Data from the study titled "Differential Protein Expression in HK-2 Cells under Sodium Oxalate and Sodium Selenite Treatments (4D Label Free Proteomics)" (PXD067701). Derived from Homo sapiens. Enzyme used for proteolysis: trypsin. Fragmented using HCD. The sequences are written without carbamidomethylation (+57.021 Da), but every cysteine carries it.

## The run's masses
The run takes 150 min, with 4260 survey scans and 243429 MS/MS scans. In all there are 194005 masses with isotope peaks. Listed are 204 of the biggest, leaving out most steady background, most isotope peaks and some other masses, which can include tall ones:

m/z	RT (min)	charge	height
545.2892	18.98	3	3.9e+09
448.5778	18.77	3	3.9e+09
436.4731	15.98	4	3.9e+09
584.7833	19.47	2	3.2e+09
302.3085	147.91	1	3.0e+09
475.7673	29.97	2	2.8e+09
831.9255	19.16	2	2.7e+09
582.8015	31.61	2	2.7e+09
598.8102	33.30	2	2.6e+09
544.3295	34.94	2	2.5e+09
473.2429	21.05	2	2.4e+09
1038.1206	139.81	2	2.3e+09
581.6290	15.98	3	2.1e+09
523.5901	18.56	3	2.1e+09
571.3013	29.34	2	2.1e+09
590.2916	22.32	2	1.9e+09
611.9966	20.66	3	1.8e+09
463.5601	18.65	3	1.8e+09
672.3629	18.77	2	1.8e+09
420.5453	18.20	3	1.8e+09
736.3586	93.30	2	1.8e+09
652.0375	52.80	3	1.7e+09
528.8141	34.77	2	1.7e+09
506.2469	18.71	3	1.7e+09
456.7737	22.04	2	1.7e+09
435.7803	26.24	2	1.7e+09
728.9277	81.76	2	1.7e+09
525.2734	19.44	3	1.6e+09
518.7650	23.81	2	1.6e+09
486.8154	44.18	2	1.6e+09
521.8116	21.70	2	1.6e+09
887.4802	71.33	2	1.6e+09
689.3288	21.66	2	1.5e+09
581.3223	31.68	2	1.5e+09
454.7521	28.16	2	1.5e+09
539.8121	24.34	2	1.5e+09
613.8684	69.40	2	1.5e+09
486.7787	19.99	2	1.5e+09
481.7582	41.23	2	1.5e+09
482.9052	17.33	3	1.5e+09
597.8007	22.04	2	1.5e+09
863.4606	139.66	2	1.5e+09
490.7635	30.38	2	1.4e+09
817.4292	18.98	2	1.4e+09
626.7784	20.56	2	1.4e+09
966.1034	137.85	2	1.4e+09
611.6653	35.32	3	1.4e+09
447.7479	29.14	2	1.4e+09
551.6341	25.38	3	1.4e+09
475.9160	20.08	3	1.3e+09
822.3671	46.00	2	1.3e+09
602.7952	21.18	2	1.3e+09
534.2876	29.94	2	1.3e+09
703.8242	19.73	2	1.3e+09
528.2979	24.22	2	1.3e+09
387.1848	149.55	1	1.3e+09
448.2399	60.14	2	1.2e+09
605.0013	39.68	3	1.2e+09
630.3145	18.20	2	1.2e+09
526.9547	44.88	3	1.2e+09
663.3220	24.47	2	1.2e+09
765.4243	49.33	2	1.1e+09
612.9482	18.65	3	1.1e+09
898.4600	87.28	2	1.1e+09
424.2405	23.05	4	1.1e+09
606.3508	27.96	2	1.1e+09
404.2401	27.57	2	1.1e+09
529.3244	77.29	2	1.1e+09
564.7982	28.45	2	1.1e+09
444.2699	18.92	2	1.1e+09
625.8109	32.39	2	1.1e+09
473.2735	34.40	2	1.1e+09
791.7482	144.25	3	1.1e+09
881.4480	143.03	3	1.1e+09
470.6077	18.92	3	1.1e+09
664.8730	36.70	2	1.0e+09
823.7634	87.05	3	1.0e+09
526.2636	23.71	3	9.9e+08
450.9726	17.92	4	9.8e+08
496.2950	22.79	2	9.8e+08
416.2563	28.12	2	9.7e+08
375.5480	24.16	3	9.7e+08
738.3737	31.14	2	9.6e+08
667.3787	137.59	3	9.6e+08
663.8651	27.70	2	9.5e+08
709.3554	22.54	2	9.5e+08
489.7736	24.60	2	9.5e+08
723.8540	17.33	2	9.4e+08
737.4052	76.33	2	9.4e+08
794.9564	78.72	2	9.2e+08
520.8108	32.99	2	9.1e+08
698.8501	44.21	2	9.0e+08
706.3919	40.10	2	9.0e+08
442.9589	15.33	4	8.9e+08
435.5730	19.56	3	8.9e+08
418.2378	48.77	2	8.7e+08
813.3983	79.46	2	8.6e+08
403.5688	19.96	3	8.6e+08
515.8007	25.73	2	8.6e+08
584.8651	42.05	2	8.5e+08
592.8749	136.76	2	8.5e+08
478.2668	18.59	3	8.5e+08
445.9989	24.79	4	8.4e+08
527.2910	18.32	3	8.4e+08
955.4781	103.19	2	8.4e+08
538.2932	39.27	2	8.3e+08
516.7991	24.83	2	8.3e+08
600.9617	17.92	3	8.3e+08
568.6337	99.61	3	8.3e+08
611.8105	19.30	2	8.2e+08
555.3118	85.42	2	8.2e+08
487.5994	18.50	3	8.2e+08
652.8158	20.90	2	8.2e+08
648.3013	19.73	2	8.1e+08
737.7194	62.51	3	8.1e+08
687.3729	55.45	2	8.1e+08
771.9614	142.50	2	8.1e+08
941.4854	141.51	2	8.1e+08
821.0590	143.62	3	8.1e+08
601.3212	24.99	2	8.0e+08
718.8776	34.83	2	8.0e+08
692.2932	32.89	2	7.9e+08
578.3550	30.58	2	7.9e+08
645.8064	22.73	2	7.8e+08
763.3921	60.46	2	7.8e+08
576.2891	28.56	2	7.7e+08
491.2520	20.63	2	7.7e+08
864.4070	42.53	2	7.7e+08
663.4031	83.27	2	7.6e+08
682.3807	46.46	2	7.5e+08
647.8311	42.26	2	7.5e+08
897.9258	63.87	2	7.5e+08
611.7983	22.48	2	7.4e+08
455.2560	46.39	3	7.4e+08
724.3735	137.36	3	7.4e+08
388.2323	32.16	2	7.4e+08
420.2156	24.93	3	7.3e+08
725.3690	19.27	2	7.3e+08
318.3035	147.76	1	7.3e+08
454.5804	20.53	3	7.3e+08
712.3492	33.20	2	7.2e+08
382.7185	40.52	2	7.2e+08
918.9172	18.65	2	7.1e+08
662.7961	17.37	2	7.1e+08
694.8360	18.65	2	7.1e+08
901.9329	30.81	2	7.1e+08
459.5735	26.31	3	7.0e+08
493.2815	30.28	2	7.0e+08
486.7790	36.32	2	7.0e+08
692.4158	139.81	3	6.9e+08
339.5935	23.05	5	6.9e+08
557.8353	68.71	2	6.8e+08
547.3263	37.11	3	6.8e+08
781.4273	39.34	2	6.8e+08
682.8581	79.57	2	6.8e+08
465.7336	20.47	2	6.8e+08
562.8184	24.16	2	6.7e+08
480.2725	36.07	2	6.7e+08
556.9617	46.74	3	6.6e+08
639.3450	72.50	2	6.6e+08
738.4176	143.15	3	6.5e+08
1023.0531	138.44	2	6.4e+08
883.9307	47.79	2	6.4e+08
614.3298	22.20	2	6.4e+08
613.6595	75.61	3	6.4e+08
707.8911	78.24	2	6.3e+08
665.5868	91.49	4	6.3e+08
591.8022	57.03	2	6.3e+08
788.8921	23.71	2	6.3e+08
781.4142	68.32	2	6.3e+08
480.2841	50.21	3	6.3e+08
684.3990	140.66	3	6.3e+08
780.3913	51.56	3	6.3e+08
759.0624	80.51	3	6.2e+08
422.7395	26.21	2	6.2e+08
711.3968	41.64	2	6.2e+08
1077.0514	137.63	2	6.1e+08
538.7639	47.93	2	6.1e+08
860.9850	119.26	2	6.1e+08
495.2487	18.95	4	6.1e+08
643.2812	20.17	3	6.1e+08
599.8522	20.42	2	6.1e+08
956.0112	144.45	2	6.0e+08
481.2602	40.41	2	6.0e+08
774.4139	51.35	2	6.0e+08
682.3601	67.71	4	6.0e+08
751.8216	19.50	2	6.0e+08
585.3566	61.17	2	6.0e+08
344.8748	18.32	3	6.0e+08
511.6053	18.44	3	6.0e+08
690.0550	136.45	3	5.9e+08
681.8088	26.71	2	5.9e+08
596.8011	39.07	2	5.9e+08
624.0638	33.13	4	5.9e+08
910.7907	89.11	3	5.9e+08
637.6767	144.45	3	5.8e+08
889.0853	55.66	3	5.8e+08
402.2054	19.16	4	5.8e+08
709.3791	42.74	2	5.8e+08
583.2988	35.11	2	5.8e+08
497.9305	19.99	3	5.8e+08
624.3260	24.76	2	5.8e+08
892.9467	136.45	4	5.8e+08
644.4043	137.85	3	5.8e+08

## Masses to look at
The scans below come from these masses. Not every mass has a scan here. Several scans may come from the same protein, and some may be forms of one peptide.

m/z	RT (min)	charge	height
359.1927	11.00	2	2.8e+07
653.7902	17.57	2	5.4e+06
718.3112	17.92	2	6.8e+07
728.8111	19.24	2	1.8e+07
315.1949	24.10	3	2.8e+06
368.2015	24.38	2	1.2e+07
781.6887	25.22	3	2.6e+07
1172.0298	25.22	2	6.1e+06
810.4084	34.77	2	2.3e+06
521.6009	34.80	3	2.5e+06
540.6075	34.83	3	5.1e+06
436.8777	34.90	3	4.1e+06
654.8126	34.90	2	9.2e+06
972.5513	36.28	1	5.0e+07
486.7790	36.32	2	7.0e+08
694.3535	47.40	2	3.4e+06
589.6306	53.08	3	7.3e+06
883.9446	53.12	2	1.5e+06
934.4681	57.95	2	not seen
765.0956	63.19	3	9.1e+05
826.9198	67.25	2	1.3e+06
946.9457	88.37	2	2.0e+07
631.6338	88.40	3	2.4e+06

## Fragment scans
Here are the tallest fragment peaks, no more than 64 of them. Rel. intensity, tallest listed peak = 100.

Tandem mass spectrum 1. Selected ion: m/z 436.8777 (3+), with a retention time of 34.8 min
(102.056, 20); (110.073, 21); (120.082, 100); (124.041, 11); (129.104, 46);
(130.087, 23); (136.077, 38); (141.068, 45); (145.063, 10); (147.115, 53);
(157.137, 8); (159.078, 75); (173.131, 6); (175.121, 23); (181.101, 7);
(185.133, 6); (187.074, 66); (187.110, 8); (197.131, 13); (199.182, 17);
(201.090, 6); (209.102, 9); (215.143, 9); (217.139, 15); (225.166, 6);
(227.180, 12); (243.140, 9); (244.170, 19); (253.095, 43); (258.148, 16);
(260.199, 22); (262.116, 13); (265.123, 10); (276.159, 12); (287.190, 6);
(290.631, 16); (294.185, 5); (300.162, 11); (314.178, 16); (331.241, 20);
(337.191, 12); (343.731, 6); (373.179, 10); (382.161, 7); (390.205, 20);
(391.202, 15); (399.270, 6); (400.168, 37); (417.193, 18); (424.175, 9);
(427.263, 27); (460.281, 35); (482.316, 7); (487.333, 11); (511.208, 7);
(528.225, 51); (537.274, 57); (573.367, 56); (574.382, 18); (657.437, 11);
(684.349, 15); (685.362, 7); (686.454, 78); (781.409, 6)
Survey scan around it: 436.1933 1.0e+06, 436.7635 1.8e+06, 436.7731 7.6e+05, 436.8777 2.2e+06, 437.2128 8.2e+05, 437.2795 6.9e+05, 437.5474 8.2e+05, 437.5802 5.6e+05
Candidate sequences:
  DHFQPFFNEK (99%)
Source protein: Prothrombin (F2, P00735, Bos taurus), a common contaminant
Identified fragments: E immonium (102.06); H immonium (110.07); F immonium (120.08); y1-H2O+ (129.10); y1-NH3+ (130.09); y1+ (147.12); b2+ (253.10); y2-H2O+ (258.15); y2+ (276.16); y3-NH3+ (373.18); b3-H2O+ (382.16); y3+ (390.21); y6++ (391.20); b3+ (400.17); b4-NH3+ (511.21); b4+ (528.23); y4+ (537.27); y5+ (684.35); y6+ (781.41)

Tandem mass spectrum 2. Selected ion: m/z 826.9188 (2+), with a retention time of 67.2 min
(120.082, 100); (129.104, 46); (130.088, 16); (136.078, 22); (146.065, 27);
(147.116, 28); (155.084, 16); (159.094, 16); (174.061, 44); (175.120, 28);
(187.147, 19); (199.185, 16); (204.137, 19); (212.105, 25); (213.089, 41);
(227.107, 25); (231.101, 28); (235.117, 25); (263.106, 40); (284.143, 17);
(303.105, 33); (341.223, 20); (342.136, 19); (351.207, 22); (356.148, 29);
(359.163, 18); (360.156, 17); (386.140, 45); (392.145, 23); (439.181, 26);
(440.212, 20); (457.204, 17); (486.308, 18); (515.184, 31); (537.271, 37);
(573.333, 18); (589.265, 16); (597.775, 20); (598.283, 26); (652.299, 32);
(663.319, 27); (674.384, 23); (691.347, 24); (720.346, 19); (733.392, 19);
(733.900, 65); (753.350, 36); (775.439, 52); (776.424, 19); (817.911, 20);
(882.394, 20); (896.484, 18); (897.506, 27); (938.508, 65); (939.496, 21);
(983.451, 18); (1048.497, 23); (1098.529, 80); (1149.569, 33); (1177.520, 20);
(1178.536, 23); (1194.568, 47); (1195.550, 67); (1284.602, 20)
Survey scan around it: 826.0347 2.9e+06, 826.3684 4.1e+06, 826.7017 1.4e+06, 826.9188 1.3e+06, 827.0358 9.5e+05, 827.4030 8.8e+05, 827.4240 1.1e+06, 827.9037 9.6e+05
Candidate sequences:
  ITGPWCYTTSPTLR (99%)
Source protein: Prothrombin (F2, P00735, Bos taurus), a common contaminant
Identified fragments: Y immonium (136.08); W immonium (159.09); y1+ (175.12); a2+ (187.15); b4-H2O+ (351.21); y4+ (486.31); b5-H2O+ (537.27); y5+ (573.33); y6+ (674.38); y11++ (691.35); y7+ (775.44); p-H2O++ (817.91); y8+ (938.51); y9+ (1098.53); y10+ (1284.60)

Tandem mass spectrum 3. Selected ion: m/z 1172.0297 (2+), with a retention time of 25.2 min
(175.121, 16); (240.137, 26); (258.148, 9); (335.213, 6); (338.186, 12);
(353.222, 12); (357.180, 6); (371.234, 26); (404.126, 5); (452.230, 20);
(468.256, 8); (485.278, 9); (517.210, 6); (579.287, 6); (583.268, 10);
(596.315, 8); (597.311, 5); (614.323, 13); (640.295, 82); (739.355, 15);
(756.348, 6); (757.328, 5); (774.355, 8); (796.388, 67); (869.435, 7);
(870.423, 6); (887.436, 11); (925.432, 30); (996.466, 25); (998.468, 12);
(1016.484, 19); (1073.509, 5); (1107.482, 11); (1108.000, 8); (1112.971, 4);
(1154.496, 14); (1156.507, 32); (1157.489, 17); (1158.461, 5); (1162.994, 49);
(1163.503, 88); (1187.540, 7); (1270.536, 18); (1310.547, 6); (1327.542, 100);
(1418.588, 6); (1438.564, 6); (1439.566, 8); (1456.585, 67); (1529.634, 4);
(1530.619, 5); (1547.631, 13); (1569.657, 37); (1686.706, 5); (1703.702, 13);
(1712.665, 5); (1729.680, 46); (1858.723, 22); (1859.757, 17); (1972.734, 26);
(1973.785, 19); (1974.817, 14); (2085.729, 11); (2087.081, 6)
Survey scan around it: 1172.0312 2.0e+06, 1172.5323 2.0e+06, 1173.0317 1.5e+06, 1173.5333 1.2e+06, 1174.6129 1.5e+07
Candidate sequences:
  EKLNECLEGNCAEGVGMNYR (99%)
Source protein: Prothrombin (F2, P00735, Bos taurus), a common contaminant
Identified fragments: y1+ (175.12); b2-H2O+ (240.14); b2+ (258.15); y2+ (338.19); b3-H2O+ (353.22); int LNE (357.18); b3+ (371.23); int NEC (404.13); y3+ (452.23); b4-NH3+ (468.26); b4+ (485.28); int LNEC (517.21); y4+ (583.27); b5-H2O+ (596.32); b5+ (614.32); y5+ (640.30); y6+ (739.36); b6-H2O+ (756.35); b6-NH3+ (757.33); b6+ (774.36); y7+ (796.39); b7-H2O+ (869.44); b7-NH3+ (870.42); b7+ (887.44); y8+ (925.43); y9+ (996.47); b8-H2O+ (998.47); b8+ (1016.48); b9+ (1073.51); y19++ (1107.48); y10+ (1156.51); p-H2O++ (1162.99); p-NH3++ (1163.50); b10+ (1187.54); y11+ (1270.54); y12-NH3+ (1310.55); y12+ (1327.54); b12+ (1418.59); y13-H2O+ (1438.56); y13-NH3+ (1439.57); y13+ (1456.59); b13-H2O+ (1529.63); b13-NH3+ (1530.62); b13+ (1547.63); y14+ (1569.66); b15-NH3+ (1686.71); b15+ (1703.70); y15-NH3+ (1712.67); y15+ (1729.68); y16+ (1858.72)

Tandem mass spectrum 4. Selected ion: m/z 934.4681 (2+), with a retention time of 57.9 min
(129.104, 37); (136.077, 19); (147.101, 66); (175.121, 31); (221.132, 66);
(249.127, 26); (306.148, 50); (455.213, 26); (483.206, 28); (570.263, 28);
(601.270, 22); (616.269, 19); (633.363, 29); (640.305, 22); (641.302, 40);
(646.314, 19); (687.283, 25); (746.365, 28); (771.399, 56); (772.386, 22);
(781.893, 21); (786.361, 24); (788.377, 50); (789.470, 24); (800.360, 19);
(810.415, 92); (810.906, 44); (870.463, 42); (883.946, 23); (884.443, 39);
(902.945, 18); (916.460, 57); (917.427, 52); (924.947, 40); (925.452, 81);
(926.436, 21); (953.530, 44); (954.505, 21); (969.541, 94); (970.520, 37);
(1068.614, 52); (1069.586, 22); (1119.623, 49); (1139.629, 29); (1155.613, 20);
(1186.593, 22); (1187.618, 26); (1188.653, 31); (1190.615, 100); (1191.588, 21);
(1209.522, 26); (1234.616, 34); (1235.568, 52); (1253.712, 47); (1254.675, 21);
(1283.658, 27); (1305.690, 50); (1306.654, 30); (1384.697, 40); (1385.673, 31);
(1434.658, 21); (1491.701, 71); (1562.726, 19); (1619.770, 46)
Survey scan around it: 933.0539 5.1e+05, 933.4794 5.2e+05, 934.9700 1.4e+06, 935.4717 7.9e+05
Candidate sequences:
  TFGAGEADCGLRPLFEK (90%)
Source protein: Prothrombin (F2, P00735, Bos taurus), a common contaminant
Identified fragments: y1-H2O+ (129.10); a2+ (221.13); b2+ (249.13); b3+ (306.15); b7-H2O+ (616.27); y5+ (633.36); y13++ (746.37); y14++ (781.89); b15-NH3++ (788.38); y6+ (789.47); y15++ (810.42); y16++ (883.95); y16++ M+1 (884.44); p-H2O++ (925.45); y9+ (1119.62); y10+ (1234.62); b12+ (1235.57); y11+ (1305.69); y13+ (1491.70); y15+ (1619.77)

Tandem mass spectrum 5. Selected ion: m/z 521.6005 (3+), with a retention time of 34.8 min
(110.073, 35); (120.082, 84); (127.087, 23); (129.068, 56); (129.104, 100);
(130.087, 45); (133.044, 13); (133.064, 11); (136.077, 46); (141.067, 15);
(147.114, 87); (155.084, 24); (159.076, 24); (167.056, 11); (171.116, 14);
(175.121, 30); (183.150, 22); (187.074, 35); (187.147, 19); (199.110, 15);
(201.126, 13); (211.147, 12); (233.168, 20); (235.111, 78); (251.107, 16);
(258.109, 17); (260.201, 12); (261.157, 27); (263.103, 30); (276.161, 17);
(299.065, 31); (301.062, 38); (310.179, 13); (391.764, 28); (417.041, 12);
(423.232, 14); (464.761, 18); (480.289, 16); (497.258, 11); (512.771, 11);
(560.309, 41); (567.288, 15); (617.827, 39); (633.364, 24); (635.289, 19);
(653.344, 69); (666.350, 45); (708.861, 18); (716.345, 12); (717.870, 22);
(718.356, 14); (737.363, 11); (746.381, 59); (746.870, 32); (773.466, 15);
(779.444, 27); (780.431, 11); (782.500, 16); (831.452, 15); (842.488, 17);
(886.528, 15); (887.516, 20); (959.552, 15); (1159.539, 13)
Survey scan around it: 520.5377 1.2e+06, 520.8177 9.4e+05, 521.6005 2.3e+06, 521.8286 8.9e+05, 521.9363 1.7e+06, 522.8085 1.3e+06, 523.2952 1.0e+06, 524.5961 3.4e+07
Candidate sequences:
  AGEADCGLRPLFEK (99%)
Source protein: Prothrombin (F2, P00735, Bos taurus), a common contaminant
Identified fragments: F immonium (120.08); b2+ (129.07); y1-H2O+ (129.10); y1-NH3+ (130.09); C(cam) immonium (133.04); y1+ (147.11); b3+ (258.11); y2+ (276.16); y3+ (423.23); y8++ (480.29); y9++ (560.31); y10++ (617.83); y5+ (633.36); y11++ (653.34); y12-H2O++ (708.86); y12++ (717.87); y13-H2O++ (737.36); y13++ (746.38); y8+ (959.55)

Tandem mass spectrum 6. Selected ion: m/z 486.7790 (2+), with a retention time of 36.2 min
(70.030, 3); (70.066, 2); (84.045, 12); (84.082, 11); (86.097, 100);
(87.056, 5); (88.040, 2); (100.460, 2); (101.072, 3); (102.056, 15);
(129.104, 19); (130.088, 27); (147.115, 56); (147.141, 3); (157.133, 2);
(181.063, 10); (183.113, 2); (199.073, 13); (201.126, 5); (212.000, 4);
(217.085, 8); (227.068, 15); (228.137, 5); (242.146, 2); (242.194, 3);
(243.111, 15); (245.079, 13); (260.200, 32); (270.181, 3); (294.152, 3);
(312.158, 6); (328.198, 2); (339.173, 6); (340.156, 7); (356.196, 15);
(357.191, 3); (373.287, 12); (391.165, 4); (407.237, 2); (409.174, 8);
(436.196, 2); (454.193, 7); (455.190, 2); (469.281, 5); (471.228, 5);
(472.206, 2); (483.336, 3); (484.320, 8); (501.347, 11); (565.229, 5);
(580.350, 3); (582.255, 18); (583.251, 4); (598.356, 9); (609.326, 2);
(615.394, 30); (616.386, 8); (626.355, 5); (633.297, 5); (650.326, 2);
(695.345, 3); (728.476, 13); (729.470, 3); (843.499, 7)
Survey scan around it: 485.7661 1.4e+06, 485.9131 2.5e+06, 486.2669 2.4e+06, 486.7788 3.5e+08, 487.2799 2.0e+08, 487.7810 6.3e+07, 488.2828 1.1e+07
Candidate sequences:
  EDLNQLIK (99%)
Source protein: Nucleolar complex protein 3 homolog (NOC3L, Q8WTT2)
Identified fragments: E-H2O immonium (84.05); K-NH3 immonium (84.08); L/I immonium (86.10); N immonium (87.06); D immonium (88.04); Q immonium (101.07); a1+ (102.06); y1-H2O+ (129.10); y1-NH3+ (130.09); y1+ (147.12); a2+ (217.09); b2-H2O+ (227.07); int LN (228.14); int NQ (243.11); b2+ (245.08); y2+ (260.20); b3-H2O+ (340.16); int LNQ (356.20); y3+ (373.29); b4-H2O+ (454.19); b4-NH3+ (455.19); int LNQL (469.28); int DLNQ (471.23); b4+ (472.21); y4-H2O+ (483.34); y4-NH3+ (484.32); y4+ (501.35); b5-H2O+ (582.26); b5-NH3+ (583.25); y5-NH3+ (598.36); y5+ (615.39); b6-H2O+ (695.35); y6+ (728.48); y7+ (843.50)

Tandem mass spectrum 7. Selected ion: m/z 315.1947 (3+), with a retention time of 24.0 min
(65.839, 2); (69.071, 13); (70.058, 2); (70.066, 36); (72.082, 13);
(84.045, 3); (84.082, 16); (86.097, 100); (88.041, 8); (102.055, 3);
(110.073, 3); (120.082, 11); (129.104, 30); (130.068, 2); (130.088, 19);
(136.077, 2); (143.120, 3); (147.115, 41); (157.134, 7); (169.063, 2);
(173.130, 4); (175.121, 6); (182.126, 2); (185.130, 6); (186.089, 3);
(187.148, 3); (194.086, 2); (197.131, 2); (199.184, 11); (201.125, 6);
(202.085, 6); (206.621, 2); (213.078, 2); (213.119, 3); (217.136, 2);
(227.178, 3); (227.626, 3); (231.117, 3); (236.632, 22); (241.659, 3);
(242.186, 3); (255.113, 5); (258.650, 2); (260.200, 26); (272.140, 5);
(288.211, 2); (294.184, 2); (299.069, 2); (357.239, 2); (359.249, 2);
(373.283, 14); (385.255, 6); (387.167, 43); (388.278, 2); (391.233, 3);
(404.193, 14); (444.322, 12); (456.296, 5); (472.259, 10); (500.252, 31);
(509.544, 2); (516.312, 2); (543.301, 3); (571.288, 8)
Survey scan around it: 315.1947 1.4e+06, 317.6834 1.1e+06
Candidate sequences:
  DRDIALLK (99%)
Source protein: Prothrombin (F2, P00735, Bos taurus), a common contaminant
Identified fragments: K-NH3 immonium (84.08); L/I immonium (86.10); a1+ (88.04); y1-H2O+ (129.10); y1-NH3+ (130.09); y1+ (147.12); int IA-CO (157.13); int IA (185.13); y3++ (187.15); b3++ (194.09); int LL-CO (199.18); int LL (227.18); b2-NH3+ (255.11); y2+ (260.20); b2+ (272.14); y3+ (373.28); b3+ (387.17); y4+ (444.32); a4+ (472.26); b4+ (500.25); b5+ (571.29)

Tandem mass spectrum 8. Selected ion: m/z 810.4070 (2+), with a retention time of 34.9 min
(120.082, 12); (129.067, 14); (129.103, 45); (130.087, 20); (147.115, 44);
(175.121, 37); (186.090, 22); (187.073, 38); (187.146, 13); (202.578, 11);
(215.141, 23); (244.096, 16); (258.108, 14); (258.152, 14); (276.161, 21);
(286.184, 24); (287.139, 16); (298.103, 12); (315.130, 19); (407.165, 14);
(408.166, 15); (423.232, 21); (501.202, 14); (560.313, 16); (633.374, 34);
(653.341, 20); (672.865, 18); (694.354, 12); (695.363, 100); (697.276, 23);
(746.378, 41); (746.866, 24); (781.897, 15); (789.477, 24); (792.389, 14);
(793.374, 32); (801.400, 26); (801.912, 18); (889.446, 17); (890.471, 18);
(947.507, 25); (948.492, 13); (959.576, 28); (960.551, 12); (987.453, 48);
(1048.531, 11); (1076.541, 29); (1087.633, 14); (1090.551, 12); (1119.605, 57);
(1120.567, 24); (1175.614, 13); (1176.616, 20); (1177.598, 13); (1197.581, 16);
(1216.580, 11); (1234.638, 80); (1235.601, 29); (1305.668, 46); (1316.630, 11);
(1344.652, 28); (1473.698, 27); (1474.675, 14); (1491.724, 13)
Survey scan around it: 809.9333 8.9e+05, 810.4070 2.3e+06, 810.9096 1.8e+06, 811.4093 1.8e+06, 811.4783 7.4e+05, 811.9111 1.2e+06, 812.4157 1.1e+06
Compared with scan 5, the neutral mass is about 57.02 Da heavier. Shared peaks include that scan's y1+, y2+, y3+, y5+, y9++, y11++ and y13++. Shifted by that mass: that scan's b2+ to 186.09 (b3+ here), b3+ to 315.13 (b4+ here).
Candidate sequences:
  GAGEADCGLRPLFEK (99%)
Source protein: Prothrombin (F2, P00735, Bos taurus), a common contaminant
Identified fragments: F immonium (120.08); b2+ (129.07); y1-H2O+ (129.10); y1-NH3+ (130.09); y1+ (147.12); b3+ (186.09); int GE (187.07); y2-H2O+ (258.15); y2+ (276.16); a4+ (287.14); b4+ (315.13); y3+ (423.23); b6+ (501.20); y9++ (560.31); y5+ (633.37); y11++ (653.34); y13++ (746.38); y14++ (781.90); y6+ (789.48); p-H2O++ (801.40); y8+ (959.58); b10+ (987.45); y9+ (1119.61); b12+ (1197.58); y10+ (1234.64); y11+ (1305.67); b13+ (1344.65); b14+ (1473.70); y13+ (1491.72)

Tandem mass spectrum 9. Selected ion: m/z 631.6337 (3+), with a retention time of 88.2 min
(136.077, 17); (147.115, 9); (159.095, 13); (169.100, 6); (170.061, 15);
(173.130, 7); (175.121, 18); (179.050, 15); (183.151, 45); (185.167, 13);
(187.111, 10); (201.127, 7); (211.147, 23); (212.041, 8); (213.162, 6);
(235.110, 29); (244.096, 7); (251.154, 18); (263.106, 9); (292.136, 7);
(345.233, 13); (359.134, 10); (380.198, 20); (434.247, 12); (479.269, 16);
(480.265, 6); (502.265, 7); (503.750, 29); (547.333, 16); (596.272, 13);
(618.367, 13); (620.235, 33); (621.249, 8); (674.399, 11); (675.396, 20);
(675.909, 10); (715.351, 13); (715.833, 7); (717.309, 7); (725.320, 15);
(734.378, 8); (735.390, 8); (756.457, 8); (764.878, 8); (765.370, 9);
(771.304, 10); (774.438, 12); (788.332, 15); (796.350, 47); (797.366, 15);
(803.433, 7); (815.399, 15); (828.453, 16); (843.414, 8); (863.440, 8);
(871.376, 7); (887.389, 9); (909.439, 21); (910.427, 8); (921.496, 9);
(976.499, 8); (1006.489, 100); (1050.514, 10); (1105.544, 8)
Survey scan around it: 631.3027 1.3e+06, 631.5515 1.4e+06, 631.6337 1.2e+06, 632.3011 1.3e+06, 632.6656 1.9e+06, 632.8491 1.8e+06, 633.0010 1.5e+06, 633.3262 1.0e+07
Candidate sequences:
  DQDFNPAVPLAENFCR (99%)
Source protein: Prothrombin (F2, P00735, Bos taurus), a common contaminant
Identified fragments: y1+ (175.12); b2+ (244.10); y8++ (503.75); y4+ (596.27); b5+ (620.24); y5+ (725.32); b7-NH3+ (771.30); b7+ (788.33); y6+ (796.35); b8+ (887.39); y7+ (909.44); y8+ (1006.49)

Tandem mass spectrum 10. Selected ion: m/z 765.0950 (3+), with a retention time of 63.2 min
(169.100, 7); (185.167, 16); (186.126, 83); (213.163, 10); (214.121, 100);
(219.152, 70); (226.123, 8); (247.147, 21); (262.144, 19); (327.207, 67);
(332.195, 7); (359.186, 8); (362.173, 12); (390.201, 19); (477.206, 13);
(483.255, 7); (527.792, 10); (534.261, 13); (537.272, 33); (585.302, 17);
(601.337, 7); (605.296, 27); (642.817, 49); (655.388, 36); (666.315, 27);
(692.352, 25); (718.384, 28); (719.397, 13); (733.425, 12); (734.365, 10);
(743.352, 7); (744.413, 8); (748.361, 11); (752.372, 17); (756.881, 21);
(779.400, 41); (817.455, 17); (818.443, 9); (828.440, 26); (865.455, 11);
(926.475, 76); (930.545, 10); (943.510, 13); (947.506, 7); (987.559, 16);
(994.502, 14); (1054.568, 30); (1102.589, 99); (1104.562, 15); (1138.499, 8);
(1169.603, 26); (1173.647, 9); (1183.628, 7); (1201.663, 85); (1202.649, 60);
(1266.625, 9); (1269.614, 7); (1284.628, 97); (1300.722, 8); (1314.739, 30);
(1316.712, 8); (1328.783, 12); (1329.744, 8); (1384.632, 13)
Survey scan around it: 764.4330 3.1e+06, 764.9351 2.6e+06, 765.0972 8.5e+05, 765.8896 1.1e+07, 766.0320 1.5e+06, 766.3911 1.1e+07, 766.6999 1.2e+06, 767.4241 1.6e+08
Candidate sequences:
  LKRPIELSDYIHPVCLPDK (60%)
Source protein: Prothrombin (F2, P00735, Bos taurus), a common contaminant, if the peptide is right
Identified fragments: y2+ (262.14); y8++ (483.26); b12++ (733.43); y7+ (828.44); b11+ (1328.78)

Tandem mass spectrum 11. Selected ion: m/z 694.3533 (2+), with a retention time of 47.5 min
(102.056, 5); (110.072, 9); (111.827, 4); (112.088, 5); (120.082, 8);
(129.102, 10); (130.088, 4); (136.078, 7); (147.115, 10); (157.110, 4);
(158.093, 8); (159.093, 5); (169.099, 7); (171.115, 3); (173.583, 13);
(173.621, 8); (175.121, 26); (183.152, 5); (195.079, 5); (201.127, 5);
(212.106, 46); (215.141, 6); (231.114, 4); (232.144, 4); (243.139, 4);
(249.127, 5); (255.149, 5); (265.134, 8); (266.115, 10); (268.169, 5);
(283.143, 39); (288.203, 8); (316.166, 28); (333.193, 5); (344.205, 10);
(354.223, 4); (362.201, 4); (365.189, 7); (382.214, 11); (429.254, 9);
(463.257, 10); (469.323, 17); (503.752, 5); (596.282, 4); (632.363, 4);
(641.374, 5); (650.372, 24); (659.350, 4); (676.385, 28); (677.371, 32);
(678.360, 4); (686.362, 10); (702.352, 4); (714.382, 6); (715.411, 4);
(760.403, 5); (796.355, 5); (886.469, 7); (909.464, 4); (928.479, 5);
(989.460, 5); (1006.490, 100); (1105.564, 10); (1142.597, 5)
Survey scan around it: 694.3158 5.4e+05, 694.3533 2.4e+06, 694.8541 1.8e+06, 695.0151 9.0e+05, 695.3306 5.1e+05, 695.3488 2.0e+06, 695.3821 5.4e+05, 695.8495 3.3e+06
Against scan 9, this peptide measures about 505.19 Da lighter. Shared peaks include scan 9's y1+, y6+, y8+ and y8++. Shifted by that mass: scan 9's b7+ to 283.14 (b3+ here).
Candidate sequences:
  NPAVPLAENFCR (80%)
Source protein: Prothrombin (F2, P00735, Bos taurus), a common contaminant, if the peptide is right
Identified fragments: E immonium (102.06); R-NH3 immonium (112.09); F immonium (120.08); y1-H2O+ (157.11); y1-NH3+ (158.09); int PA (169.10); int AV (171.12); y1+ (175.12); b2-NH3+ (195.08); b2+ (212.11); a3+ (255.15); b3-H2O+ (265.13); b3-NH3+ (266.12); int PAV (268.17); b3+ (283.14); b4-NH3+ (365.19); b4+ (382.21); y8++ (503.75); y6+ (796.36); y8-NH3+ (989.46); y8+ (1006.49); y9+ (1105.56)

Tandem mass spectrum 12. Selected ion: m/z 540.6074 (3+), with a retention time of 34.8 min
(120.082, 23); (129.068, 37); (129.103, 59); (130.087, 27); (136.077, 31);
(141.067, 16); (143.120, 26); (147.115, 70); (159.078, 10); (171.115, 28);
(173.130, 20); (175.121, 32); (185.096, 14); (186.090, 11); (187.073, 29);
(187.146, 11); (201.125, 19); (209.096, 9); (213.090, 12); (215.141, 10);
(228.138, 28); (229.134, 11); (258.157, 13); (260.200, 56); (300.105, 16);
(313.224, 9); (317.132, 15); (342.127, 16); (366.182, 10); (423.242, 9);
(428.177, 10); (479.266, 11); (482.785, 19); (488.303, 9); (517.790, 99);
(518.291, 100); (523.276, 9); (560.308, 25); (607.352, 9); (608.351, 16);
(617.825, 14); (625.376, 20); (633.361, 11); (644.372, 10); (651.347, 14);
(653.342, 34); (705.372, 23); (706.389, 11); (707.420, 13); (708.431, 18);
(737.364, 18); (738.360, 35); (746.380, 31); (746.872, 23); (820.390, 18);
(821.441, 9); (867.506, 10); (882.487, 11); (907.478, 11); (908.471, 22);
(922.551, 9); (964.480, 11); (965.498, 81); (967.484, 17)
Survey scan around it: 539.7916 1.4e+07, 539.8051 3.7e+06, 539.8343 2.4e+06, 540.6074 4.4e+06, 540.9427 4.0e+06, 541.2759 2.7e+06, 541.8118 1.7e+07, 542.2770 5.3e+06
The same neutral mass as scan 8, in a different charge state and at about the same time. Shared peaks include that scan's b2+, b3+, y1+, y5+, y9++, y11++ and y13++.
Candidate sequences:
  GAGEADCGLRPLFEK (99%)
Source protein: Prothrombin (F2, P00735, Bos taurus), a common contaminant
Identified fragments: F immonium (120.08); b2+ (129.07); y1-H2O+ (129.10); y1-NH3+ (130.09); y1+ (147.12); b3+ (186.09); y9++ (560.31); y10++ (617.83); y5+ (633.36); y11++ (653.34); y13-H2O++ (737.36); y13++ (746.38)

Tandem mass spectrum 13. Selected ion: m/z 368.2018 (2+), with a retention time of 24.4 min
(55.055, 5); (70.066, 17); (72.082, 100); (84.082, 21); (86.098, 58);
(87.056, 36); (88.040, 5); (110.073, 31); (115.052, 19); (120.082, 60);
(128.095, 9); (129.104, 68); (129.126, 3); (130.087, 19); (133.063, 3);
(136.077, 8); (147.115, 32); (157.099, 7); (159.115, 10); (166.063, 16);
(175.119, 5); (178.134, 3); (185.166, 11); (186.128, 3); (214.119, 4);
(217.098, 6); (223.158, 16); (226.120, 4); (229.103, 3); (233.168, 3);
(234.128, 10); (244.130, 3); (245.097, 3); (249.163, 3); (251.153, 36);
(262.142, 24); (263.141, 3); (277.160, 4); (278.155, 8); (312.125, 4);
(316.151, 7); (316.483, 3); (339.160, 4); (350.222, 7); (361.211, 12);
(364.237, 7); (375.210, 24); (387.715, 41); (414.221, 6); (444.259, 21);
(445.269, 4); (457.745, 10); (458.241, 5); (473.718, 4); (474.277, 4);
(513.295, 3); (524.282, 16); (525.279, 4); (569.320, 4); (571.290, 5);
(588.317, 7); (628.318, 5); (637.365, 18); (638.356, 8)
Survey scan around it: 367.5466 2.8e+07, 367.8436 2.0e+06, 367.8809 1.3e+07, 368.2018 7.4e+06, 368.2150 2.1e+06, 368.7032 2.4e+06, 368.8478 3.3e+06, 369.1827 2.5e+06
Candidate sequences: none found

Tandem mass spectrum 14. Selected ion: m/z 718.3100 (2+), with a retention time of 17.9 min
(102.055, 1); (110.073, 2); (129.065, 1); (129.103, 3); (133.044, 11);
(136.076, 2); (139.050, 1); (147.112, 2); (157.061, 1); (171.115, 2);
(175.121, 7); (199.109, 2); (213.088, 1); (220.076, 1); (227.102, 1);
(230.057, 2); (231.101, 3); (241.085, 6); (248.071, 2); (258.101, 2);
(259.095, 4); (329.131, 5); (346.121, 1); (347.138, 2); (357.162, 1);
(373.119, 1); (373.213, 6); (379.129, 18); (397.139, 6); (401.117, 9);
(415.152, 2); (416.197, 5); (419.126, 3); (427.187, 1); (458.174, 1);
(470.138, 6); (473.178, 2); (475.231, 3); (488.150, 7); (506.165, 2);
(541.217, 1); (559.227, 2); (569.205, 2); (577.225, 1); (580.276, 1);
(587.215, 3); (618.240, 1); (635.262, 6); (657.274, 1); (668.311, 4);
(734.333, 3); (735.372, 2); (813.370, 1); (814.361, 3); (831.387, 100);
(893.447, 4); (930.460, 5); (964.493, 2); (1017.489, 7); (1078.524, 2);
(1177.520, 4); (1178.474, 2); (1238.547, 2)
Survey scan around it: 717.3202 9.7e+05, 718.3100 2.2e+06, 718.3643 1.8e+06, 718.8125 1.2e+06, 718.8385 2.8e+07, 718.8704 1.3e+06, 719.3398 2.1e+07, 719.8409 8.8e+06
Candidate sequences:
  EECSVPVCGQDR (99%)
Source protein: Prothrombin (F2, P00735, Bos taurus), a common contaminant
Identified fragments: a1+ (102.06); C(cam) immonium (133.04); y1+ (175.12); int CS-CO (220.08); a2+ (231.10); b2-H2O+ (241.09); int CS (248.07); b2+ (259.10); int CGQ (346.12); int PVC (357.16); b3-H2O+ (401.12); y7++ (416.20); b3+ (419.13); y4+ (475.23); b4-H2O+ (488.15); b4+ (506.17); b5-H2O+ (587.22); y5-NH3+ (618.24); y5+ (635.26); int PVCGQD (657.27); y6+ (734.33); y7-H2O+ (813.37); y7-NH3+ (814.36); y7+ (831.39); y8+ (930.46); y9+ (1017.49); y10+ (1177.52)
Probable co-eluting peptide: TPCNAGTFSQPEK (2+, m/z 718.84): b2+ (199.11); y3+ (373.21); y6+ (735.37); y8+ (893.45); y10+ (1078.52)

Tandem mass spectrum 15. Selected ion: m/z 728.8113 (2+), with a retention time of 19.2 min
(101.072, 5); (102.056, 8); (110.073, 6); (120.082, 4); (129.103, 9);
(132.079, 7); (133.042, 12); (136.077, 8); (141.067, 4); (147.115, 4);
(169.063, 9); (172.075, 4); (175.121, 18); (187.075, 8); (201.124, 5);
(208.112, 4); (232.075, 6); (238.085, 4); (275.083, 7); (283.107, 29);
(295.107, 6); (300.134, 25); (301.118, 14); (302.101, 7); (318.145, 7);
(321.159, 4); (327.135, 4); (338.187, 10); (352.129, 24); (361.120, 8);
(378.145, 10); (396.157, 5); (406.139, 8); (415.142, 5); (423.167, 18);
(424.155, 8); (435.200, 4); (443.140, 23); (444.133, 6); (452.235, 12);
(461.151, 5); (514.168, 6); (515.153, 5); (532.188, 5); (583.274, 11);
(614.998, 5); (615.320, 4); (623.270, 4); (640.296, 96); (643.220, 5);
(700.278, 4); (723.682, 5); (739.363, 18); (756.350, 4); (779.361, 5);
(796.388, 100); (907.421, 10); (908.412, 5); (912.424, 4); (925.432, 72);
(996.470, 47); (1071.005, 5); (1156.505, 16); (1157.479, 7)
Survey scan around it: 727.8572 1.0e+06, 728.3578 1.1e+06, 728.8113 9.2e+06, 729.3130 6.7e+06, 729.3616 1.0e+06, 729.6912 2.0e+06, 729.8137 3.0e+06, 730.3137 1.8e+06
Against scan 3, this peptide measures about 886.44 Da lighter. Recurring here: that scan's y3+, y4+, y5+, y6+, y7+, y8+, y9+ and y10+. Moved by the same mass: scan 3's b9+ to 187.08 (b2+ here).
Candidate sequences:
  EGNCAEGVGMNYR (99%)
Source protein: Prothrombin (F2, P00735, Bos taurus), a common contaminant
Identified fragments: a1+ (102.06); Y immonium (136.08); b2-H2O+ (169.06); int GN (172.08); y1+ (175.12); b2+ (187.08); int NC (275.08); b3-H2O+ (283.11); b3+ (301.12); y2-NH3+ (321.16); y2+ (338.19); int CAE (361.12); y3-NH3+ (435.20); b4-H2O+ (443.14); y3+ (452.24); b4+ (461.15); b5+ (532.19); y4+ (583.27); y5-NH3+ (623.27); y5+ (640.30); b6-H2O+ (643.22); y6+ (739.36); y7-NH3+ (779.36); y7+ (796.39); y8-H2O+ (907.42); y8-NH3+ (908.41); y8+ (925.43); y9+ (996.47); y10+ (1156.51)

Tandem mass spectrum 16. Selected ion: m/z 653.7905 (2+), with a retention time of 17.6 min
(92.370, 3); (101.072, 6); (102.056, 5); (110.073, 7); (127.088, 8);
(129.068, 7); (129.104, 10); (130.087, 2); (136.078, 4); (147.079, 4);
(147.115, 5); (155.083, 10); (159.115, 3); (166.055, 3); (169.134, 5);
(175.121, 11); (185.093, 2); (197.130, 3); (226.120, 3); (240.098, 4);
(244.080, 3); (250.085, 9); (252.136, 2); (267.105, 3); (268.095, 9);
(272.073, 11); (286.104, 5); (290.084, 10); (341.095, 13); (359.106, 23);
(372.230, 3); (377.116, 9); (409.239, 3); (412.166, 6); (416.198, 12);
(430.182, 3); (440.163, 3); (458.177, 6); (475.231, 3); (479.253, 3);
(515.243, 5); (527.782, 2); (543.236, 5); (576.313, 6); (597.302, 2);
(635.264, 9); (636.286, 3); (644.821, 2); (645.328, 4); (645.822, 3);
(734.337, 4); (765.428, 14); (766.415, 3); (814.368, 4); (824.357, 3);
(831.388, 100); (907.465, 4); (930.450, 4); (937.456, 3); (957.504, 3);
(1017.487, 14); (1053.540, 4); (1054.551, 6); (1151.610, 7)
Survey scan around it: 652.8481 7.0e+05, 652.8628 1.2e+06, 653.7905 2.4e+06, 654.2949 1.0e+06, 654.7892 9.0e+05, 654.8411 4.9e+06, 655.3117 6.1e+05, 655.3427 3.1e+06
Compared with scan 14, the neutral mass is about 129.04 Da lighter. The peaks in common include that scan's y1+, y4+, y5+, y6+, y7+, y7++, y8+ and y9+. Moved by the same mass: scan 14's b3+ to 290.08 (b2+ here), b4+ to 377.12 (b3+ here).
Candidate sequences:
  ECSVPVCGQDR (99%)
Source protein: Prothrombin (F2, P00735, Bos taurus), a common contaminant
Identified fragments: Q immonium (101.07); a1+ (102.06); int VP-CO (169.13); y1+ (175.12); int VP (197.13); b2-H2O+ (272.07); b2+ (290.08); b3-H2O+ (359.11); b3+ (377.12); y7++ (416.20); b4-H2O+ (458.18); y4+ (475.23); y5+ (635.26); y6+ (734.34); y7-NH3+ (814.37); y7+ (831.39); y8+ (930.45); y9+ (1017.49)

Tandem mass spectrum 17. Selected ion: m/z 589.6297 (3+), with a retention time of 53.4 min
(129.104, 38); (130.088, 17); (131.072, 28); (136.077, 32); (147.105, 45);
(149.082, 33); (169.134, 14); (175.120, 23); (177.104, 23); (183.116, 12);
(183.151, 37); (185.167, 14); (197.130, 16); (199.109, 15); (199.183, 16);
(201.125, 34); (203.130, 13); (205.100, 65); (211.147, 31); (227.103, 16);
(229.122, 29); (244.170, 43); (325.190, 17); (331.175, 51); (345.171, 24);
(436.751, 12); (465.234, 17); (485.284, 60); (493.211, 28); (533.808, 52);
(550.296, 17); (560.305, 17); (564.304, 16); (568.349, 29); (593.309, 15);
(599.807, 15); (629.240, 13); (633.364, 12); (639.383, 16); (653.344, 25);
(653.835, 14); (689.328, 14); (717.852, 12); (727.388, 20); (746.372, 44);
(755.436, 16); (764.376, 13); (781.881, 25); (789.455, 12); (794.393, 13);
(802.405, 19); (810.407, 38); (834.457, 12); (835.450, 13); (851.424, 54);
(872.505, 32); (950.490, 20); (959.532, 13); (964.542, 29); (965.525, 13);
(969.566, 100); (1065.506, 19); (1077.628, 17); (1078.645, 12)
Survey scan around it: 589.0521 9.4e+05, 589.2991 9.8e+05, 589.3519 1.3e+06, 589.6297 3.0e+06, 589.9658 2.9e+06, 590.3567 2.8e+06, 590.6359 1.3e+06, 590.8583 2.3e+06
Against scan 4, the neutral mass is about 101.05 Da lighter. Recurring here: scan 4's y5+, y6+, y13++, y14++ and y15++. Moved by the same mass: scan 4's b3+ to 205.10 (b2+ here).
Candidate sequences:
  FGAGEADCGLRPLFEK (99%)
Source protein: Prothrombin (F2, P00735, Bos taurus), a common contaminant
Identified fragments: y1-H2O+ (129.10); y1-NH3+ (130.09); a2+ (177.10); b2+ (205.10); y9++ (560.31); y5+ (633.36); y11++ (653.34); y12++ (717.85); y13++ (746.37); y14++ (781.88); y6+ (789.46); y15++ (810.41)

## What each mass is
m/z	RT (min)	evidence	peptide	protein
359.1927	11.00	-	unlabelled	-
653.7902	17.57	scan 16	ECSVPVCGQDR	F2 of Bos taurus, a contaminant
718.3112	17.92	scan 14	EECSVPVCGQDR	F2 of Bos taurus, a contaminant
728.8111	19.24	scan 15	EGNCAEGVGMNYR	F2 of Bos taurus, a contaminant
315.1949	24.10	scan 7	DRDIALLK	F2 of Bos taurus, a contaminant
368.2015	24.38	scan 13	unlabelled	-
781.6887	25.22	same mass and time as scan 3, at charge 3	EKLNECLEGNCAEGVGMNYR	F2 of Bos taurus, a contaminant
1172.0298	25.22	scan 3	EKLNECLEGNCAEGVGMNYR	F2 of Bos taurus, a contaminant
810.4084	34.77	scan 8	GAGEADCGLRPLFEK	F2 of Bos taurus, a contaminant
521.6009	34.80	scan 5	AGEADCGLRPLFEK	F2 of Bos taurus, a contaminant
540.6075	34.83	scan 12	GAGEADCGLRPLFEK	F2 of Bos taurus, a contaminant
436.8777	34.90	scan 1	DHFQPFFNEK	F2 of Bos taurus, a contaminant
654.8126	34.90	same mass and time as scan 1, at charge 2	DHFQPFFNEK	F2 of Bos taurus, a contaminant
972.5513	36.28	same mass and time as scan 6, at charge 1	EDLNQLIK	NOC3L
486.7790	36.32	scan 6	EDLNQLIK	NOC3L
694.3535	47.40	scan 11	NPAVPLAENFCR (uncertain)	F2 of Bos taurus, a contaminant, if the peptide is right
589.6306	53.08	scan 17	FGAGEADCGLRPLFEK	F2 of Bos taurus, a contaminant
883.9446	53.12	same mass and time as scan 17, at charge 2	FGAGEADCGLRPLFEK	F2 of Bos taurus, a contaminant
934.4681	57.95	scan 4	TFGAGEADCGLRPLFEK	F2 of Bos taurus, a contaminant
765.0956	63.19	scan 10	LKRPIELSDYIHPVCLPDK (uncertain)	F2 of Bos taurus, a contaminant, if the peptide is right
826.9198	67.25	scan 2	ITGPWCYTTSPTLR	F2 of Bos taurus, a contaminant
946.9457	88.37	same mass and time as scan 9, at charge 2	DQDFNPAVPLAENFCR	F2 of Bos taurus, a contaminant
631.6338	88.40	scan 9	DQDFNPAVPLAENFCR	F2 of Bos taurus, a contaminant

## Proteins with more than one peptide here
- Scans 1, 2, 3, 4, 5, 7, 8, 9, 12, 14, 15, 16 and 17: 12 peptides of Prothrombin (F2, P00735, Bos taurus), a common contaminant. These scans cover residues 99-118, 165-178, 180-191, 249-264, 321-347 and 463-470 of its 625 residues. Scans 10 and 11 may belong here too.